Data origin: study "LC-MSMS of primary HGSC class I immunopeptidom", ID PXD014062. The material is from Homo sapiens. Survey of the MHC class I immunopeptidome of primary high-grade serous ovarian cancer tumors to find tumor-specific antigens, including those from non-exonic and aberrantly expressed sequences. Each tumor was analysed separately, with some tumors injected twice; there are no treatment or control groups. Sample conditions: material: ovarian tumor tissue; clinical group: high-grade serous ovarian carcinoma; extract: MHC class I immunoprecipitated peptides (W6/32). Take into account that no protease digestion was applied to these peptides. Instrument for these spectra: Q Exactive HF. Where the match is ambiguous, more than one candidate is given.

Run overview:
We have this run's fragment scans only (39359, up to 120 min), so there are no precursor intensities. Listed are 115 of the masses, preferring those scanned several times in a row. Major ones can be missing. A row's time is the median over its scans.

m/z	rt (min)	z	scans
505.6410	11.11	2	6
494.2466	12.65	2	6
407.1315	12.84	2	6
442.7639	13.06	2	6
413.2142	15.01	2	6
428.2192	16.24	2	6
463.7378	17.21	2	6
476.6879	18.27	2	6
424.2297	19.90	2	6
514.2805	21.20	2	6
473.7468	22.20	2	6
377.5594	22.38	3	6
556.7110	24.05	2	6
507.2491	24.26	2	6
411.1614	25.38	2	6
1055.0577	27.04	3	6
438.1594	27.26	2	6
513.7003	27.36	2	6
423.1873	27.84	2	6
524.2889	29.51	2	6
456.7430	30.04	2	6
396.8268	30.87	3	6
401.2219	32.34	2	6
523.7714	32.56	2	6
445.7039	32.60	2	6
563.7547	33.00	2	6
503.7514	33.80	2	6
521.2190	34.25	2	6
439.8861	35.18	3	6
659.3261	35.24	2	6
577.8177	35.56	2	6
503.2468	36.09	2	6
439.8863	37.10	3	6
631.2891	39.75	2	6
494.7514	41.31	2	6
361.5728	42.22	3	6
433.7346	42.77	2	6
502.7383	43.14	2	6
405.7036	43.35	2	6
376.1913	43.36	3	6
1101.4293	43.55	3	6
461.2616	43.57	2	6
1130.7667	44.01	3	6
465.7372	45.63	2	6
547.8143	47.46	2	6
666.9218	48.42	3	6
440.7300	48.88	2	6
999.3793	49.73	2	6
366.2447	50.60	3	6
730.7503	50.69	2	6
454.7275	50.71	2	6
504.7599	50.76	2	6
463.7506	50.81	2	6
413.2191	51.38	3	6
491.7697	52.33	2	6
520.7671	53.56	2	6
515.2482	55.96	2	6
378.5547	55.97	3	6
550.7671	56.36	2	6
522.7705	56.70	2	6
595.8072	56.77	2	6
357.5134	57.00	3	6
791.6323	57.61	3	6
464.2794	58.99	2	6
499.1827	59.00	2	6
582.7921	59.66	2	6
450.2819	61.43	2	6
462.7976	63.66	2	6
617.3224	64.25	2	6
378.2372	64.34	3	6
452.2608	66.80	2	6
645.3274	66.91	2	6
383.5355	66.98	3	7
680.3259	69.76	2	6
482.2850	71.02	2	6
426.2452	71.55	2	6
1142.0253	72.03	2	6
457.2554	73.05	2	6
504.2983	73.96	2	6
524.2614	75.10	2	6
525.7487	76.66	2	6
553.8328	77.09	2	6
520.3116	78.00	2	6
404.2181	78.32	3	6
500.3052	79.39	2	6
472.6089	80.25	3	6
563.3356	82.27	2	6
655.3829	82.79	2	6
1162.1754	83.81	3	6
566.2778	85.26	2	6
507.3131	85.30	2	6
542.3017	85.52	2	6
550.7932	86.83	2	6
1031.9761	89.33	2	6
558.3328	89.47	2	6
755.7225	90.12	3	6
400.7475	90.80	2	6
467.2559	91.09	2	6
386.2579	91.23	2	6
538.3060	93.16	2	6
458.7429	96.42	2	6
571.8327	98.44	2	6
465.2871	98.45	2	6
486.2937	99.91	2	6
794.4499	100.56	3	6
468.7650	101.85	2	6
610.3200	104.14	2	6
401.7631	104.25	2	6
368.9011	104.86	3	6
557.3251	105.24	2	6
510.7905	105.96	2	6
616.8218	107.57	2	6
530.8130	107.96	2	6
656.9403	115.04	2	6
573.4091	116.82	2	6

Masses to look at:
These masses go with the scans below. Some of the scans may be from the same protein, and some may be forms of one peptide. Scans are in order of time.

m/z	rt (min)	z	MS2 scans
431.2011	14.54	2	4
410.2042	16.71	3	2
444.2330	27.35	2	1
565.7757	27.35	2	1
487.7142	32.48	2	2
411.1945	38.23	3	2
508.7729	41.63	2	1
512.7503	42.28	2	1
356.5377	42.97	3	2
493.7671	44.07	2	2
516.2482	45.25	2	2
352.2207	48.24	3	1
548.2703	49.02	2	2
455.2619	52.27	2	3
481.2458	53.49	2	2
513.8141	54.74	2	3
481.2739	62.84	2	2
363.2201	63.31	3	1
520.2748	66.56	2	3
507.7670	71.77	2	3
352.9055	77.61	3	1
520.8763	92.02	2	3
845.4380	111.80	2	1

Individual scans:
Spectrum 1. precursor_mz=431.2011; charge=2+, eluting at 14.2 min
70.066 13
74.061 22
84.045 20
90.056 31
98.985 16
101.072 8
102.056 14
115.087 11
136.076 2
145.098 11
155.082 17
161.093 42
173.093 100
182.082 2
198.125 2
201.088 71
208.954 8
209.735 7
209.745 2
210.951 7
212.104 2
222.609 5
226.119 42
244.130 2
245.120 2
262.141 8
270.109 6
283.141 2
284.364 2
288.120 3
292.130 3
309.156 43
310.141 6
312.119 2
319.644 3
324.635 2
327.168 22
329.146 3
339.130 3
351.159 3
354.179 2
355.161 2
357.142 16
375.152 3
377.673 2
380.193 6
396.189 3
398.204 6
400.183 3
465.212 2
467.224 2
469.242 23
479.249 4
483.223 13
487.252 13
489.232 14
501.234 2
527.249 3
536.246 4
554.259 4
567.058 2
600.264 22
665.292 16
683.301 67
Sequences that fit:
* AESSPQTAA (very high, 99%)
Identified fragments: immonium P = 70.066; immonium T = 74.061; immonium E-18 = 84.045; y1 = 90.056; immonium Q = 101.072; immonium E = 102.056; y2 = 161.093; a2 = 173.093; int PQ-28 = 198.125; b2 = 201.088; int PQ = 226.119; y3-18 = 244.130; y3 = 262.141; b3-18 = 270.109; b3 = 288.120; int PQT-18 = 309.156; int PQT = 327.168; b4-18 = 357.142; b4 = 375.152; int PQTA = 398.204; int SSPQ = 400.183; y5-18 = 469.242; y5 = 487.252; b6 = 600.264; b7-18 = 683.301

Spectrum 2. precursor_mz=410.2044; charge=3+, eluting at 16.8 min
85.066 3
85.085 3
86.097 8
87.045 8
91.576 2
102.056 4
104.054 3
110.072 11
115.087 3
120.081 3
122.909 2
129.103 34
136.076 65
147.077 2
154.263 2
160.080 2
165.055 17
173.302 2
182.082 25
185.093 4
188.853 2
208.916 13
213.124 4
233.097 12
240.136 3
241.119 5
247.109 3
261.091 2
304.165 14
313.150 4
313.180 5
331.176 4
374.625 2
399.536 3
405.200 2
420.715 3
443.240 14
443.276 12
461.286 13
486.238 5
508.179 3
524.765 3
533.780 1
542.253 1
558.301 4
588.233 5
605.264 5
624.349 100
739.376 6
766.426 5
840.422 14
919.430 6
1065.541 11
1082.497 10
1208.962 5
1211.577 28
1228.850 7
Sequences that fit:
* KEMTDARSKY (very high, 99%)
Identified fragments: immonium E = 102.056; immonium M = 104.054; immonium Y = 136.076; y2-17^2+ = 147.077; y1 = 182.082; int MT = 233.097; b2-18 = 240.136; b2-17 = 241.119; int EM = 261.091; y5-17^2+ = 304.165; y7^2+ = 420.715; int ARSK = 443.276; y8^2+ = 486.238; b5-17 = 588.233; b5 = 605.264; y5 = 624.349; y6 = 739.376; y7 = 840.422; b8 = 919.430; y9-18 = 1082.497

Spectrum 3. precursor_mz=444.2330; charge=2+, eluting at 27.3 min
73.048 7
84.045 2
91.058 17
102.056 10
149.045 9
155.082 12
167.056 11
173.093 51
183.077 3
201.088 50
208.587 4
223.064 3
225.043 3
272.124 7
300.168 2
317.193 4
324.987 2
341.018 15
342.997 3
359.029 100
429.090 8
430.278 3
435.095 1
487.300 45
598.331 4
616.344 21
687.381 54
Sequences that fit:
* AEAEGLRAA (very high, 99%)
Identified fragments: immonium E-18 = 84.045; immonium E = 102.056; a2 = 173.093; b2-18 = 183.077; b2 = 201.088; b3 = 272.124; y3-17 = 300.168; y3 = 317.193; y4 = 430.278; y5 = 487.300; y6-18 = 598.331; y6 = 616.344; y7 = 687.381

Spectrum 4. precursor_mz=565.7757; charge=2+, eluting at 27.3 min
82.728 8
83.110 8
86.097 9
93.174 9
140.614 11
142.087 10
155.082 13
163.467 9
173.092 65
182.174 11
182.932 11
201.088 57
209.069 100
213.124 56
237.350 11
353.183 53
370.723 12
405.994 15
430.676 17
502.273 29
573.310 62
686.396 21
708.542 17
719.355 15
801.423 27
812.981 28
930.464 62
Sequences that fit:
* AEEDLAQQRA (very high, 99%)
Identified fragments: immonium L/I = 86.097; a2 = 173.092; b2 = 201.088; y4 = 502.273; y5 = 573.310; y6 = 686.396; y7 = 801.423; y8 = 930.464

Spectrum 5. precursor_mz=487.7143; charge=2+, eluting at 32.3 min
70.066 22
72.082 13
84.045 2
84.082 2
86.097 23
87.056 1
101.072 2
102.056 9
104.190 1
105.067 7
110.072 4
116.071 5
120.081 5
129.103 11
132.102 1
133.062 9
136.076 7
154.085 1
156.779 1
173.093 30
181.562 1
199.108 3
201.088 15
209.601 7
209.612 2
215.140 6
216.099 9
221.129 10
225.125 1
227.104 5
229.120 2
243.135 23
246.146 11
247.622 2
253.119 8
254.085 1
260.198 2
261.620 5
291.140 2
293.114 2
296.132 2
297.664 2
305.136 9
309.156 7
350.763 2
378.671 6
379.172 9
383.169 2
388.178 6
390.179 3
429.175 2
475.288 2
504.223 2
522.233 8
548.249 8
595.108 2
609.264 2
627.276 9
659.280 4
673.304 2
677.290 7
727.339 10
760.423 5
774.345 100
Sequences that fit:
* AEPEGTHSF (very high, 99%)
Identified fragments: immonium P = 70.066; immonium E-18 = 84.045; immonium E = 102.056; immonium H = 110.072; immonium F = 120.081; a2 = 173.093; int EP-28 = 199.108; b2 = 201.088; int EP = 227.104; y2 = 253.119; y7-18^2+ = 378.671; int GTHS = 383.169; y3 = 390.179; int PEGTH = 522.233; y5 = 548.249; int PEGTHS = 609.264; y6-18 = 659.280; y6 = 677.290; y7 = 774.345

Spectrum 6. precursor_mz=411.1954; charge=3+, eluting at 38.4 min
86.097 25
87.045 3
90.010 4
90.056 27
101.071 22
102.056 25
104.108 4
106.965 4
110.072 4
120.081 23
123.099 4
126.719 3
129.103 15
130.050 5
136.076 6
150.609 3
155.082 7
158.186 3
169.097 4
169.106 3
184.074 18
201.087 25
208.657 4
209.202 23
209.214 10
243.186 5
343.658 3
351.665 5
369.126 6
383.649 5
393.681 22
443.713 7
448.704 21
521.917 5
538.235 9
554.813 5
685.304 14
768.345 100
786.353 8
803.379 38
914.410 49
Sequences that fit:
* REHDFTQVEA (very high, 99%)
Identified fragments: y1 = 90.056; immonium Q = 101.071; immonium E = 102.056; immonium H = 110.072; immonium F = 120.081; y2-18 = 201.087; b6^2+ = 393.681; b7-18^2+ = 448.704; b4 = 538.235; b5 = 685.304; b6-18 = 768.345; b6 = 786.353; b7 = 914.410

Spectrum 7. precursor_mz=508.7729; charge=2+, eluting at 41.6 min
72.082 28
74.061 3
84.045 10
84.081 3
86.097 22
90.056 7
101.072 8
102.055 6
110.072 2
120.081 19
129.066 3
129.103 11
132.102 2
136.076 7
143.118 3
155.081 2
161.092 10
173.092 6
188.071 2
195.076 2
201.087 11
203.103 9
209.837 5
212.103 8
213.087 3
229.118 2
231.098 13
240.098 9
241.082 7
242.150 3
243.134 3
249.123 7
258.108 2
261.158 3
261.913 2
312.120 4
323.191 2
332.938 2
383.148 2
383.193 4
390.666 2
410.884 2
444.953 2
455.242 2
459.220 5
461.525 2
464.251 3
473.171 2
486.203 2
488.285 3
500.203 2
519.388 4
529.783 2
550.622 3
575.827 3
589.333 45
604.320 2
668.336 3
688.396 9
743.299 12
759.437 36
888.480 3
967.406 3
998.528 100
Sequences that fit:
* QEAVTRLEA (very high, 99%)
Identified fragments: immonium V = 72.082; immonium T = 74.061; immonium E-18 = 84.045; immonium L/I = 86.097; y1 = 90.056; a1 = 101.072; immonium E = 102.055; y2-18 = 201.087; b2-18 = 240.098; b2-17 = 241.082; b2 = 258.108; b3-17 = 312.120; b8-18^2+ = 455.242; b8^2+ = 464.251; y4 = 488.285; y5 = 589.333; b6-17 = 668.336; y6 = 688.396; y7 = 759.437; y8 = 888.480

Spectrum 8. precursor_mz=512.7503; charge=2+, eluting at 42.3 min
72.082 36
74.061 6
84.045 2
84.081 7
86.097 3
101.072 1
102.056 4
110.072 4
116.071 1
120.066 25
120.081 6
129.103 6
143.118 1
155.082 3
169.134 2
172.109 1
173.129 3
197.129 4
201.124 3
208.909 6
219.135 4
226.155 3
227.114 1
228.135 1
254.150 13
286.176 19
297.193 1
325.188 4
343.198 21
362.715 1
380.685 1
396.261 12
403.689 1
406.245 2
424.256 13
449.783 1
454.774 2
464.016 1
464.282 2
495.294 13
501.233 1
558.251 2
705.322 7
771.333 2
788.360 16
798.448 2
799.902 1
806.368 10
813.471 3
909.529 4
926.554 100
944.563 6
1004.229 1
Sequences that fit:
* KENEGFTVT (very high, 99%)
Identified fragments: immonium V = 72.082; immonium T = 74.061; immonium E-18 = 84.045; immonium K-17 = 84.081; y1-18 = 102.056; y1 = 120.066; immonium F = 120.081; y2-18 = 201.124; y2 = 219.135; b7^2+ = 403.689; b4 = 501.233; b5 = 558.251; b6 = 705.322; b7-18 = 788.360; b7 = 806.368

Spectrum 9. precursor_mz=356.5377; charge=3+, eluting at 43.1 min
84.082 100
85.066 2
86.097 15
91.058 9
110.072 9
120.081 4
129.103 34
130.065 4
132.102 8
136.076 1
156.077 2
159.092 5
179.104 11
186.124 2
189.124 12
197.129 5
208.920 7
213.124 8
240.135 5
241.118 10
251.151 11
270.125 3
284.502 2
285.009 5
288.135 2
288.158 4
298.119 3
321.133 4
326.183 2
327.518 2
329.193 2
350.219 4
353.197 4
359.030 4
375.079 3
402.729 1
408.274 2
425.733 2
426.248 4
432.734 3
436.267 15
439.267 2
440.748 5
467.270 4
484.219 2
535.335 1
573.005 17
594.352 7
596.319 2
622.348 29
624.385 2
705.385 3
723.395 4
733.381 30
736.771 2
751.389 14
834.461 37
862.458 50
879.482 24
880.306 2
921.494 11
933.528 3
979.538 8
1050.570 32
Sequences that fit:
* KEWGKLHVA (very high, 99%)
Identified fragments: immonium K-17 = 84.082; immonium L/I = 86.097; immonium H = 110.072; immonium W = 159.092; y2 = 189.124; b2-18 = 240.135; b2-17 = 241.118; y3 = 326.183; int LHV = 350.219; int GKLH = 436.267; y4 = 439.267; b4-17 = 484.219; y6 = 624.385; b7-17 = 862.458; b7 = 879.482; y8-18 = 921.494

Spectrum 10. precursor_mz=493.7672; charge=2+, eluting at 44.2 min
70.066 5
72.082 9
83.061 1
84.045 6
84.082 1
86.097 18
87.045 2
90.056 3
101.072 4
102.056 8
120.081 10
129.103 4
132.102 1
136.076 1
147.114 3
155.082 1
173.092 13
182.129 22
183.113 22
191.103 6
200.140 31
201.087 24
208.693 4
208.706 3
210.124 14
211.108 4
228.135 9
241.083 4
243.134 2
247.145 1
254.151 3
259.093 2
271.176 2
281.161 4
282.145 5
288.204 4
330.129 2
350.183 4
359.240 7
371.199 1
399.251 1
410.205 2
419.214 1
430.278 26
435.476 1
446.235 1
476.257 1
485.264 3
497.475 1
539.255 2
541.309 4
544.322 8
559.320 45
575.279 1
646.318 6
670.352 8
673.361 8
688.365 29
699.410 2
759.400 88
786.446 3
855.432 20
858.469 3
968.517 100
Sequences that fit:
* QVAEEAARL (very high, 99%)
Identified fragments: immonium V = 72.082; immonium E-18 = 84.045; immonium L/I = 86.097; a1 = 101.072; immonium E = 102.056; y1 = 132.102; int AE-28 = 173.092; a2 = 200.140; int AE = 201.087; b2-18 = 210.124; b2-17 = 211.108; b2 = 228.135; int EE-18 = 241.083; int EE = 259.093; a3 = 271.176; b3-18 = 281.161; b3-17 = 282.145; y2 = 288.204; int AEE = 330.129; y3 = 359.240; y7-18^2+ = 371.199; b4-18 = 410.205; b8-18^2+ = 419.214; y4 = 430.278; y5-18 = 541.309; y5 = 559.320; y6-18 = 670.352; y6 = 688.365; y7 = 759.400; b8 = 855.432; y8 = 858.469

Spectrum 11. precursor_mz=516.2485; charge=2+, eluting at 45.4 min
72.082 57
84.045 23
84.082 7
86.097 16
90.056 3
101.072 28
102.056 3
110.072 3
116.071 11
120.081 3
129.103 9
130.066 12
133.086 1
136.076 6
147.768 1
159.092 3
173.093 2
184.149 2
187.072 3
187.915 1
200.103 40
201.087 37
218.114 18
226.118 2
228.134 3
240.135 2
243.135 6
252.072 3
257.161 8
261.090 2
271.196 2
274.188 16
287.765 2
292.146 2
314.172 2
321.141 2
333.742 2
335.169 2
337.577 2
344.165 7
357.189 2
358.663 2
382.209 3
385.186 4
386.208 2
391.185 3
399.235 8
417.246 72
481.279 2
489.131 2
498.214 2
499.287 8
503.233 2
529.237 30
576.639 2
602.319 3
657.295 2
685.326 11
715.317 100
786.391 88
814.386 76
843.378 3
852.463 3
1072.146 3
Sequences that fit:
* AERGDWVQA (very high, 99%)
Identified fragments: immonium V = 72.082; immonium E-18 = 84.045; y1 = 90.056; immonium Q = 101.072; immonium E = 102.056; immonium W = 159.092; a2 = 173.093; y2-18 = 200.103; b2 = 201.087; y2 = 218.114; int VQ = 228.134; b3 = 357.189; b5 = 529.237; y6-18 = 657.295; b6 = 715.317; a7 = 786.391; b7 = 814.386

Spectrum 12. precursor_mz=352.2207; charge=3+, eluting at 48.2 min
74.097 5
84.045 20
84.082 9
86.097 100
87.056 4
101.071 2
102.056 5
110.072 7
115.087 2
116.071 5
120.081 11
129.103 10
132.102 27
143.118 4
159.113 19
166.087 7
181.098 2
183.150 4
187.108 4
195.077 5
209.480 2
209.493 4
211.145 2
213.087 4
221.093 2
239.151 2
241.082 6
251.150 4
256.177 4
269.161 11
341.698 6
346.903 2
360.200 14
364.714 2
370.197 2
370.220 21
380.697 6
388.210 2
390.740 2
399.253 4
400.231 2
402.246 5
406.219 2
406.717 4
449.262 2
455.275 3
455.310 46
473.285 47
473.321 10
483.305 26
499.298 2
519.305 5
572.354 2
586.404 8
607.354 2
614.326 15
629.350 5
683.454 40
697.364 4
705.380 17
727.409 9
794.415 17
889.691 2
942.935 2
Sequences that fit:
* VRNIVANRL (very high, 99%)
Identified fragments: immonium L/I = 86.097; immonium N = 87.056; y1 = 132.102; b2-17 = 239.151; b2 = 256.177; b3 = 370.220; y3 = 402.246; y4-18 = 455.275; a4 = 455.310; y4 = 473.285; b4 = 483.305; y5 = 572.354

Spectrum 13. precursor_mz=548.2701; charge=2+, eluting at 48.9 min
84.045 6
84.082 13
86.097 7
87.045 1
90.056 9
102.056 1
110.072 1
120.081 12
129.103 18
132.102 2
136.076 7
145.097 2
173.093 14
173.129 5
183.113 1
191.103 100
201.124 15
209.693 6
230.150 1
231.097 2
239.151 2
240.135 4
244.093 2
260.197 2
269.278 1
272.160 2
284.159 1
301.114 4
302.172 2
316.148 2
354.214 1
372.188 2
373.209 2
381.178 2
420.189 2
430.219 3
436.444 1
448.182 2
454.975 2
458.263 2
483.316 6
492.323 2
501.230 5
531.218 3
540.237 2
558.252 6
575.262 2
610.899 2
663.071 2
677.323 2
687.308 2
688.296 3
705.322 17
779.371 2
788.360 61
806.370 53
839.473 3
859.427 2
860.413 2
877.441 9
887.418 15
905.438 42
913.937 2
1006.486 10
Against scan 8, the neutral mass is about 71.04 Da heavier. Shared peaks include scan 8's b4, b5, b6 and b7. Moved by the same mass: scan 8's y1 to 191.103 (y2 here).
Sequences that fit:
* KENEGFTVTA (very high, 99%)
Identified fragments: immonium E-18 = 84.045; immonium K-17 = 84.082; y1 = 90.056; immonium E = 102.056; immonium F = 120.081; y2-18 = 173.093; int TV-28 = 173.129; int TV-18 = 183.113; y2 = 191.103; int TV = 201.124; a2 = 230.150; b2-18 = 240.135; int EN = 244.093; y3-18 = 272.160; int TVT-18 = 284.159; int NEG = 301.114; int TVT = 302.172; b3 = 372.188; y4-18 = 373.209; int NEGF = 448.182; b4 = 501.230; b5-18 = 540.237; b5 = 558.252; a6 = 677.323; b6-18 = 687.308; b6-17 = 688.296; b6 = 705.322; b7-18 = 788.360; b7 = 806.370; a8 = 877.441; b8 = 905.438; b9 = 1006.486

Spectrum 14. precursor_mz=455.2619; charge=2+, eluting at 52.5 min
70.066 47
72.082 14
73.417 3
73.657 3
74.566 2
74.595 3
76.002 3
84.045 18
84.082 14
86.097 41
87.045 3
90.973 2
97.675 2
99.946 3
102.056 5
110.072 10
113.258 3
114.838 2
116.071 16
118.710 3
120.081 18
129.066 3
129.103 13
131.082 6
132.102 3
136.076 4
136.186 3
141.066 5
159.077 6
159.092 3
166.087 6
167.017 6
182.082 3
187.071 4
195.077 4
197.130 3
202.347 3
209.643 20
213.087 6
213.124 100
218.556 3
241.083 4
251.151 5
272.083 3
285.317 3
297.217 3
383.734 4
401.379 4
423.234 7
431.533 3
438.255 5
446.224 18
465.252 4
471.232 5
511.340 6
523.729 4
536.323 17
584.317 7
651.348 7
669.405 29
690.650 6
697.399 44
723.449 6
Sequences that fit:
* GEAGRLLPP (very high, 98%)
Identified fragments: immonium P = 70.066; immonium E-18 = 84.045; immonium L/I = 86.097; immonium E = 102.056; y1 = 116.071; int AG = 129.066; a2 = 159.077; b2 = 187.071; y2 = 213.124; b5 = 471.232; b6 = 584.317; a7 = 669.405; b7 = 697.399; y7 = 723.449

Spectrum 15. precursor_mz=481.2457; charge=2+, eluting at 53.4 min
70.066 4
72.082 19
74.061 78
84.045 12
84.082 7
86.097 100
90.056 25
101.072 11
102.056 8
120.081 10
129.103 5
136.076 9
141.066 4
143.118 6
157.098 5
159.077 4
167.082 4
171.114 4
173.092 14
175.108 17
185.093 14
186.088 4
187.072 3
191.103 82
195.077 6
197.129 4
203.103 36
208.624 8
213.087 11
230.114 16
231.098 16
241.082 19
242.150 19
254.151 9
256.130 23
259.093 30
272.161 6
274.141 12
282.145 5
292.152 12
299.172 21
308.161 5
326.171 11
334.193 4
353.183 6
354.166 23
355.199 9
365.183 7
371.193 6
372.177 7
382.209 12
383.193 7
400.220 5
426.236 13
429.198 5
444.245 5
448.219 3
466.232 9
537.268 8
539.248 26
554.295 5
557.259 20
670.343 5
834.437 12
Sequences that fit:
* EEIQGLTTA (very high, 99%)
Identified fragments: immonium T = 74.061; immonium E-18 = 84.045; immonium L/I = 86.097; y1 = 90.056; immonium Q = 101.072; a1 = 102.056; int GL-28 = 143.118; int GL = 171.114; y2-18 = 173.092; int TT-28 = 175.108; int TT-18 = 185.093; int QG = 186.088; y2 = 191.103; int TT = 203.103; a2 = 231.098; b2-18 = 241.082; int IQ = 242.150; int GLT-18 = 254.151; b2 = 259.093; int GLT = 272.161; y3-18 = 274.141; y3 = 292.152; int IQG = 299.172; int EIQ-18 = 353.183; b3-18 = 354.166; int EIQ = 371.193; b3 = 372.177; int QGLT = 400.220; y5-18 = 444.245; b5-18 = 539.248; b5 = 557.259; b6 = 670.343

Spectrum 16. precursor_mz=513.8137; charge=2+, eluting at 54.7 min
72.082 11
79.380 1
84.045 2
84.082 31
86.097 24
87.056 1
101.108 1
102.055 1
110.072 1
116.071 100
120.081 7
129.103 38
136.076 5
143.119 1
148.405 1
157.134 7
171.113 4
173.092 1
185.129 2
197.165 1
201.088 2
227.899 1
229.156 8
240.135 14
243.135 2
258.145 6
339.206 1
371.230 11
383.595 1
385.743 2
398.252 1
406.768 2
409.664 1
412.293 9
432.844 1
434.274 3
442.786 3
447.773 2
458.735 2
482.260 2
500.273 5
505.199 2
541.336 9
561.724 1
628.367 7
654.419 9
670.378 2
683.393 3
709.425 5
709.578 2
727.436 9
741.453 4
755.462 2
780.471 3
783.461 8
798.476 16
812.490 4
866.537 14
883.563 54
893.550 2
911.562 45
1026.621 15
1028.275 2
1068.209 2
Sequences that fit:
* KEIEKVALP (very high, 99%)
Identified fragments: immonium V = 72.082; immonium E-18 = 84.045; immonium K-17 = 84.082; immonium L/I = 86.097; a1 = 101.108; immonium E = 102.055; y1 = 116.071; int VA-28 = 143.119; int AL-28 = 157.134; int VA = 171.113; int AL = 185.129; y2 = 229.156; b2-18 = 240.135; int EI = 243.135; b2 = 258.145; b3 = 371.230; int KVAL = 412.293; b8-17^2+ = 447.773; b4-18 = 482.260; b4 = 500.273; b5 = 628.367; b6-18 = 709.425; b6 = 727.436; b7-18 = 780.471; b7 = 798.476; a8 = 883.563; b8-18 = 893.550; b8 = 911.562; prec = 1026.621

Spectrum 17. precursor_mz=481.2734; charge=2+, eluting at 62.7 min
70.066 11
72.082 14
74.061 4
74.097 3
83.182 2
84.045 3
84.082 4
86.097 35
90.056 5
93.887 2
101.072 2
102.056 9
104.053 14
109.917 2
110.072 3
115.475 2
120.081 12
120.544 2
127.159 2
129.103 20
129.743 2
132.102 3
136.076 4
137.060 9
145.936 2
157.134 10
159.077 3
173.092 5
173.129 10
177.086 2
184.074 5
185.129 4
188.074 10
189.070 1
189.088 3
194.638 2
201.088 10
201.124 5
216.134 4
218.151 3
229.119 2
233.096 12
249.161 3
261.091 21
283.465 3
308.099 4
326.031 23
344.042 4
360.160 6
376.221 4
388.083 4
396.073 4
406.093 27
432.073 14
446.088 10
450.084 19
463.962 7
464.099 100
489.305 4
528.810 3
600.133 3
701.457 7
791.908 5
Sequences that fit:
* MEVLLASKA (very high, 99%)
Identified fragments: immonium V = 72.082; immonium E-18 = 84.045; immonium K-17 = 84.082; immonium L/I = 86.097; y1 = 90.056; immonium E = 102.056; immonium M = 104.053; y2-17 = 201.124; y2 = 218.151; a2 = 233.096; b2 = 261.091; b3 = 360.160; y4 = 376.221; y5 = 489.305; y7 = 701.457

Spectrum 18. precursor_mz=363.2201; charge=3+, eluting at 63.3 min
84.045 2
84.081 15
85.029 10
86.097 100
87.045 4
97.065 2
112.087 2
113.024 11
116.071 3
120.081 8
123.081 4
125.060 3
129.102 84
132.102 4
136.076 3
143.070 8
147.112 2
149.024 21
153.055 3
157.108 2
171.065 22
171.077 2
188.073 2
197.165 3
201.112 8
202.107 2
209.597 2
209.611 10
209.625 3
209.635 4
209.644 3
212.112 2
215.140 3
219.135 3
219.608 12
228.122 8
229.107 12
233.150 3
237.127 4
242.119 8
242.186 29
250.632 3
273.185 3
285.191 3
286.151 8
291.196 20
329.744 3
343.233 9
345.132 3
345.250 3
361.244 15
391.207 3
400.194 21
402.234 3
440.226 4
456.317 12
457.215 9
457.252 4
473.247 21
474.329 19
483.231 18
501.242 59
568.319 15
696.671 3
Sequences that fit:
* RENTLLKTL (very high, 99%)
Identified fragments: immonium E-18 = 84.045; immonium K-17 = 84.081; immonium L/I = 86.097; immonium R-17 = 112.087; y1 = 132.102; y2-18 = 215.140; y2 = 233.150; b4-18^2+ = 242.119; b2 = 286.151; y3-18 = 343.233; y3 = 361.244; b3 = 400.194; y4-18 = 456.317; a4 = 473.247; y4 = 474.329; b4-18 = 483.231; b4 = 501.242

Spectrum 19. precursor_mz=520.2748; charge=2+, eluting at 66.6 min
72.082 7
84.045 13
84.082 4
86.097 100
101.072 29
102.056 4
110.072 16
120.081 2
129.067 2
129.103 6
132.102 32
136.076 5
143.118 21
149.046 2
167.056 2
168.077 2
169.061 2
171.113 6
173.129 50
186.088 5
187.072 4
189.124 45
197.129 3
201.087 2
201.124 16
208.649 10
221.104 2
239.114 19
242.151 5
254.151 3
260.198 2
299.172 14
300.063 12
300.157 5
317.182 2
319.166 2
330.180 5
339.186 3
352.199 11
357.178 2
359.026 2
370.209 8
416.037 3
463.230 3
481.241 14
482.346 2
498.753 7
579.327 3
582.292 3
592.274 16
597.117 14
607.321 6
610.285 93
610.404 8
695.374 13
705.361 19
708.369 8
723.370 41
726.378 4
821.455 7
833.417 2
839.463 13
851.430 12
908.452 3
Sequences that fit:
* HTIEEIQGL (very high, 99%)
Identified fragments: immonium E-18 = 84.045; immonium L/I = 86.097; immonium Q = 101.072; immonium E = 102.056; immonium H = 110.072; y1 = 132.102; y2-18 = 171.113; int QG = 186.088; y2 = 189.124; b2-18 = 221.104; b2 = 239.114; int IQ = 242.151; y3-18 = 299.172; y3-17 = 300.157; y3 = 317.182; b3 = 352.199; b4-18 = 463.230; b4 = 481.241; a5 = 582.292; b5-18 = 592.274; b5 = 610.285; a6 = 695.374; b6-18 = 705.361; b6 = 723.370; b7-18 = 833.417; b7 = 851.430; b8 = 908.452

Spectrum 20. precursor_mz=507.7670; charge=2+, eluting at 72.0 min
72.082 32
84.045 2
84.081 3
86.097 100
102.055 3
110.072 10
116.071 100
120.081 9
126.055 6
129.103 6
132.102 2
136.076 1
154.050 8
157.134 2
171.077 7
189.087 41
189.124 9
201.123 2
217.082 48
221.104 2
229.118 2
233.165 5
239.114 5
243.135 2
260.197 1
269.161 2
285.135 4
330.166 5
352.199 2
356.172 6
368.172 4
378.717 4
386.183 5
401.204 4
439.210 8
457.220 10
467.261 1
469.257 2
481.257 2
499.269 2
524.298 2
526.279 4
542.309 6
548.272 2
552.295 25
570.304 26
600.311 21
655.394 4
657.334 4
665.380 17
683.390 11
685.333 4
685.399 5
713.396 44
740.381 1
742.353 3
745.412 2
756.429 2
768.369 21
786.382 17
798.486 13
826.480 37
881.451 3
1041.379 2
Sequences that fit:
* SEIAFHTIP (very high, 99%)
Identified fragments: immonium E-18 = 84.045; immonium L/I = 86.097; immonium E = 102.055; immonium H = 110.072; y1 = 116.071; immonium F = 120.081; a2 = 189.087; b2 = 217.082; int HT-18 = 221.104; int HT = 239.114; int EI = 243.135; int FH = 285.135; b3 = 330.166; int HTI = 352.199; int AFH = 356.172; int FHT-18 = 368.172; int FHT = 386.183; b4 = 401.204; int AFHT = 457.220; y4 = 467.261; int IAFH = 469.257; int FHTI = 499.269; b5 = 548.272; a6 = 657.334; b6 = 685.333; b7-18 = 768.369; b7 = 786.382; b8-18 = 881.451

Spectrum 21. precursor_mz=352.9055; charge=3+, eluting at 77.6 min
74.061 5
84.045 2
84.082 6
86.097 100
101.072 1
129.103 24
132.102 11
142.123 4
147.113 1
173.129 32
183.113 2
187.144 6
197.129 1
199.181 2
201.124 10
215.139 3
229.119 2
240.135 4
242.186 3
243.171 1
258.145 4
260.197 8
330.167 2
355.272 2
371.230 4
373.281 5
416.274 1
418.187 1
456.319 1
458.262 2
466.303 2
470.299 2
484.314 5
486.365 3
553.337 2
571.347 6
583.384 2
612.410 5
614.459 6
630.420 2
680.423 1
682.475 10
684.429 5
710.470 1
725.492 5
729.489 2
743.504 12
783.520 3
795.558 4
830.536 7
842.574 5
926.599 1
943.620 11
Sequences that fit:
* ITVEKIIKI (very high, 99%)
Identified fragments: immonium T = 74.061; immonium E-18 = 84.045; immonium K-17 = 84.082; immonium L/I = 86.097; y1 = 132.102; int TV-28 = 173.129; int TV-18 = 183.113; y3^2+ = 187.144; b2-18 = 197.129; int TV = 201.124; b2 = 215.139; int VE = 229.119; int EK-18 = 240.135; y2-18 = 242.186; y2-17 = 243.171; int EK = 258.145; y2 = 260.197; int TVE = 330.167; y3-18 = 355.272; int EKI = 371.230; y3 = 373.281; int TVEK = 458.262; int VEKI = 470.299; int EKII = 484.314; y4 = 486.365; b5-18 = 553.337; b5 = 571.347; y5 = 614.459; b6 = 684.429; y6-18 = 725.492; y6 = 743.504; y7 = 842.574; y8-17 = 926.599; y8 = 943.620

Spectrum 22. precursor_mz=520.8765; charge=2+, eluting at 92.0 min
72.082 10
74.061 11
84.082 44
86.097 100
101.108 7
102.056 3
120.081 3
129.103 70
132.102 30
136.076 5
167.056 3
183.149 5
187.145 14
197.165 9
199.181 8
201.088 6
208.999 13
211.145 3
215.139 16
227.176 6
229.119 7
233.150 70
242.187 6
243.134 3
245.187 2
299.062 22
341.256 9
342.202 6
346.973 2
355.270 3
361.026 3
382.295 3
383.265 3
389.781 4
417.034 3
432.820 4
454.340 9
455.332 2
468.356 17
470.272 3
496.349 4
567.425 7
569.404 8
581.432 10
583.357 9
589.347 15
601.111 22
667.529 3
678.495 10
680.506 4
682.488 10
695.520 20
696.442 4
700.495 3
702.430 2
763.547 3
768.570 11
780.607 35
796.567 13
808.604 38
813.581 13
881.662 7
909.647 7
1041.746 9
Sequences that fit:
* KVIKILITI (very high, 98%)
Identified fragments: immonium V = 72.082; immonium T = 74.061; immonium K-17 = 84.082; immonium L/I = 86.097; a1 = 101.108; y1 = 132.102; int IL-28 = 199.181; b2-17 = 211.145; y2-18 = 215.139; int IL = 227.176; y2 = 233.150; int IK = 242.187; b3 = 341.256; int IKI = 355.270; int VIKI = 454.340; b8^2+ = 455.332; int IKIL = 468.356; a6 = 667.529; b6-17 = 678.495; y6-18 = 682.488; b6 = 695.520; y6 = 700.495; a7 = 780.607; b7 = 808.604; y7 = 813.581; a8 = 881.662; b8 = 909.647

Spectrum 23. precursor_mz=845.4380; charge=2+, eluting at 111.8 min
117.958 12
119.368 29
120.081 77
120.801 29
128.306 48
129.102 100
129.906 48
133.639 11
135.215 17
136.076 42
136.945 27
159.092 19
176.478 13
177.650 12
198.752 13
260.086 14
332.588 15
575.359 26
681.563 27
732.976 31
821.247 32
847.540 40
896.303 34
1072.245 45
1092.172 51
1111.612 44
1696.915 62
Sequences that fit: none found

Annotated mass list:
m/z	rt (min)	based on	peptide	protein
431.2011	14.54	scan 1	AESSPQTAA	TNS3
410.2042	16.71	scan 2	KEMTDARSKY	TNS3
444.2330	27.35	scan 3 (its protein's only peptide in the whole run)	AEAEGLRAA	CCHCR1 (rests on one peptide)
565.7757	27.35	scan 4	AEEDLAQQRA	PLEC
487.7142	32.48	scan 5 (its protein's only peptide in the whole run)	AEPEGTHSF	CAV1 (rests on one peptide)
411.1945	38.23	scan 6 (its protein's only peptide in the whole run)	REHDFTQVEA	NLRC3 (rests on one peptide)
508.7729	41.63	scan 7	QEAVTRLEA	PLEC
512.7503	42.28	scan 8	KENEGFTVT	C3
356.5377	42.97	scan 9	KEWGKLHVA	PLEC
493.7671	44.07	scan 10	QVAEEAARL	PLEC
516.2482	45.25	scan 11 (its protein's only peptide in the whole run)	AERGDWVQA	DOK2 (rests on one peptide)
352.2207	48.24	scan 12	VRNIVANRL	PLBD2
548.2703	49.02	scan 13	KENEGFTVTA	C3
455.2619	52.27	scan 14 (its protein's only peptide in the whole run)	GEAGRLLPP	ZNHIT2 (rests on one peptide)
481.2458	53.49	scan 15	EEIQGLTTA	ACTN1
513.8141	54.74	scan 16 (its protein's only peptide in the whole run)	KEIEKVALP	CCDC138 (rests on one peptide)
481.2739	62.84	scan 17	MEVLLASKA	PLEC
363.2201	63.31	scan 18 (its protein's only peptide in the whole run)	RENTLLKTL	TSC22D3 (rests on one peptide)
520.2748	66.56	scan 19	HTIEEIQGL	ACTN1
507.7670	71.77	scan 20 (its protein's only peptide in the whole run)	SEIAFHTIP	RETSAT (rests on one peptide)
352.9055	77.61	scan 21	ITVEKIIKI	PLEC
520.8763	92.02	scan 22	KVIKILITI	PLEC
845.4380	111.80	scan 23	unlabelled	-

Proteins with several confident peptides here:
- Scans 1 and 2: 2 peptides of Tensin-3 (TNS3, Q68CZ2). These scans cover residues 442-451 and 1290-1298 of its 1445 residues.
- Scans 4, 7, 9, 10, 17, 21 and 22: 7 peptides of Plectin (PLEC, Q15149). These scans cover residues 505-513, 1003-1011, 1901-1909, 2412-2420, 2434-2443, 3087-3095 and 3420-3428 of its 4684 residues.
- Scans 8 and 13: 2 peptides of Complement C3 (C3, P01024). These scans cover residues 1325-1334 of its 1663 residues.
- Scans 15 and 19: 2 peptides of Alpha-actinin-1 (ACTN1, P12814). These scans cover residues 539-550 of its 892 residues.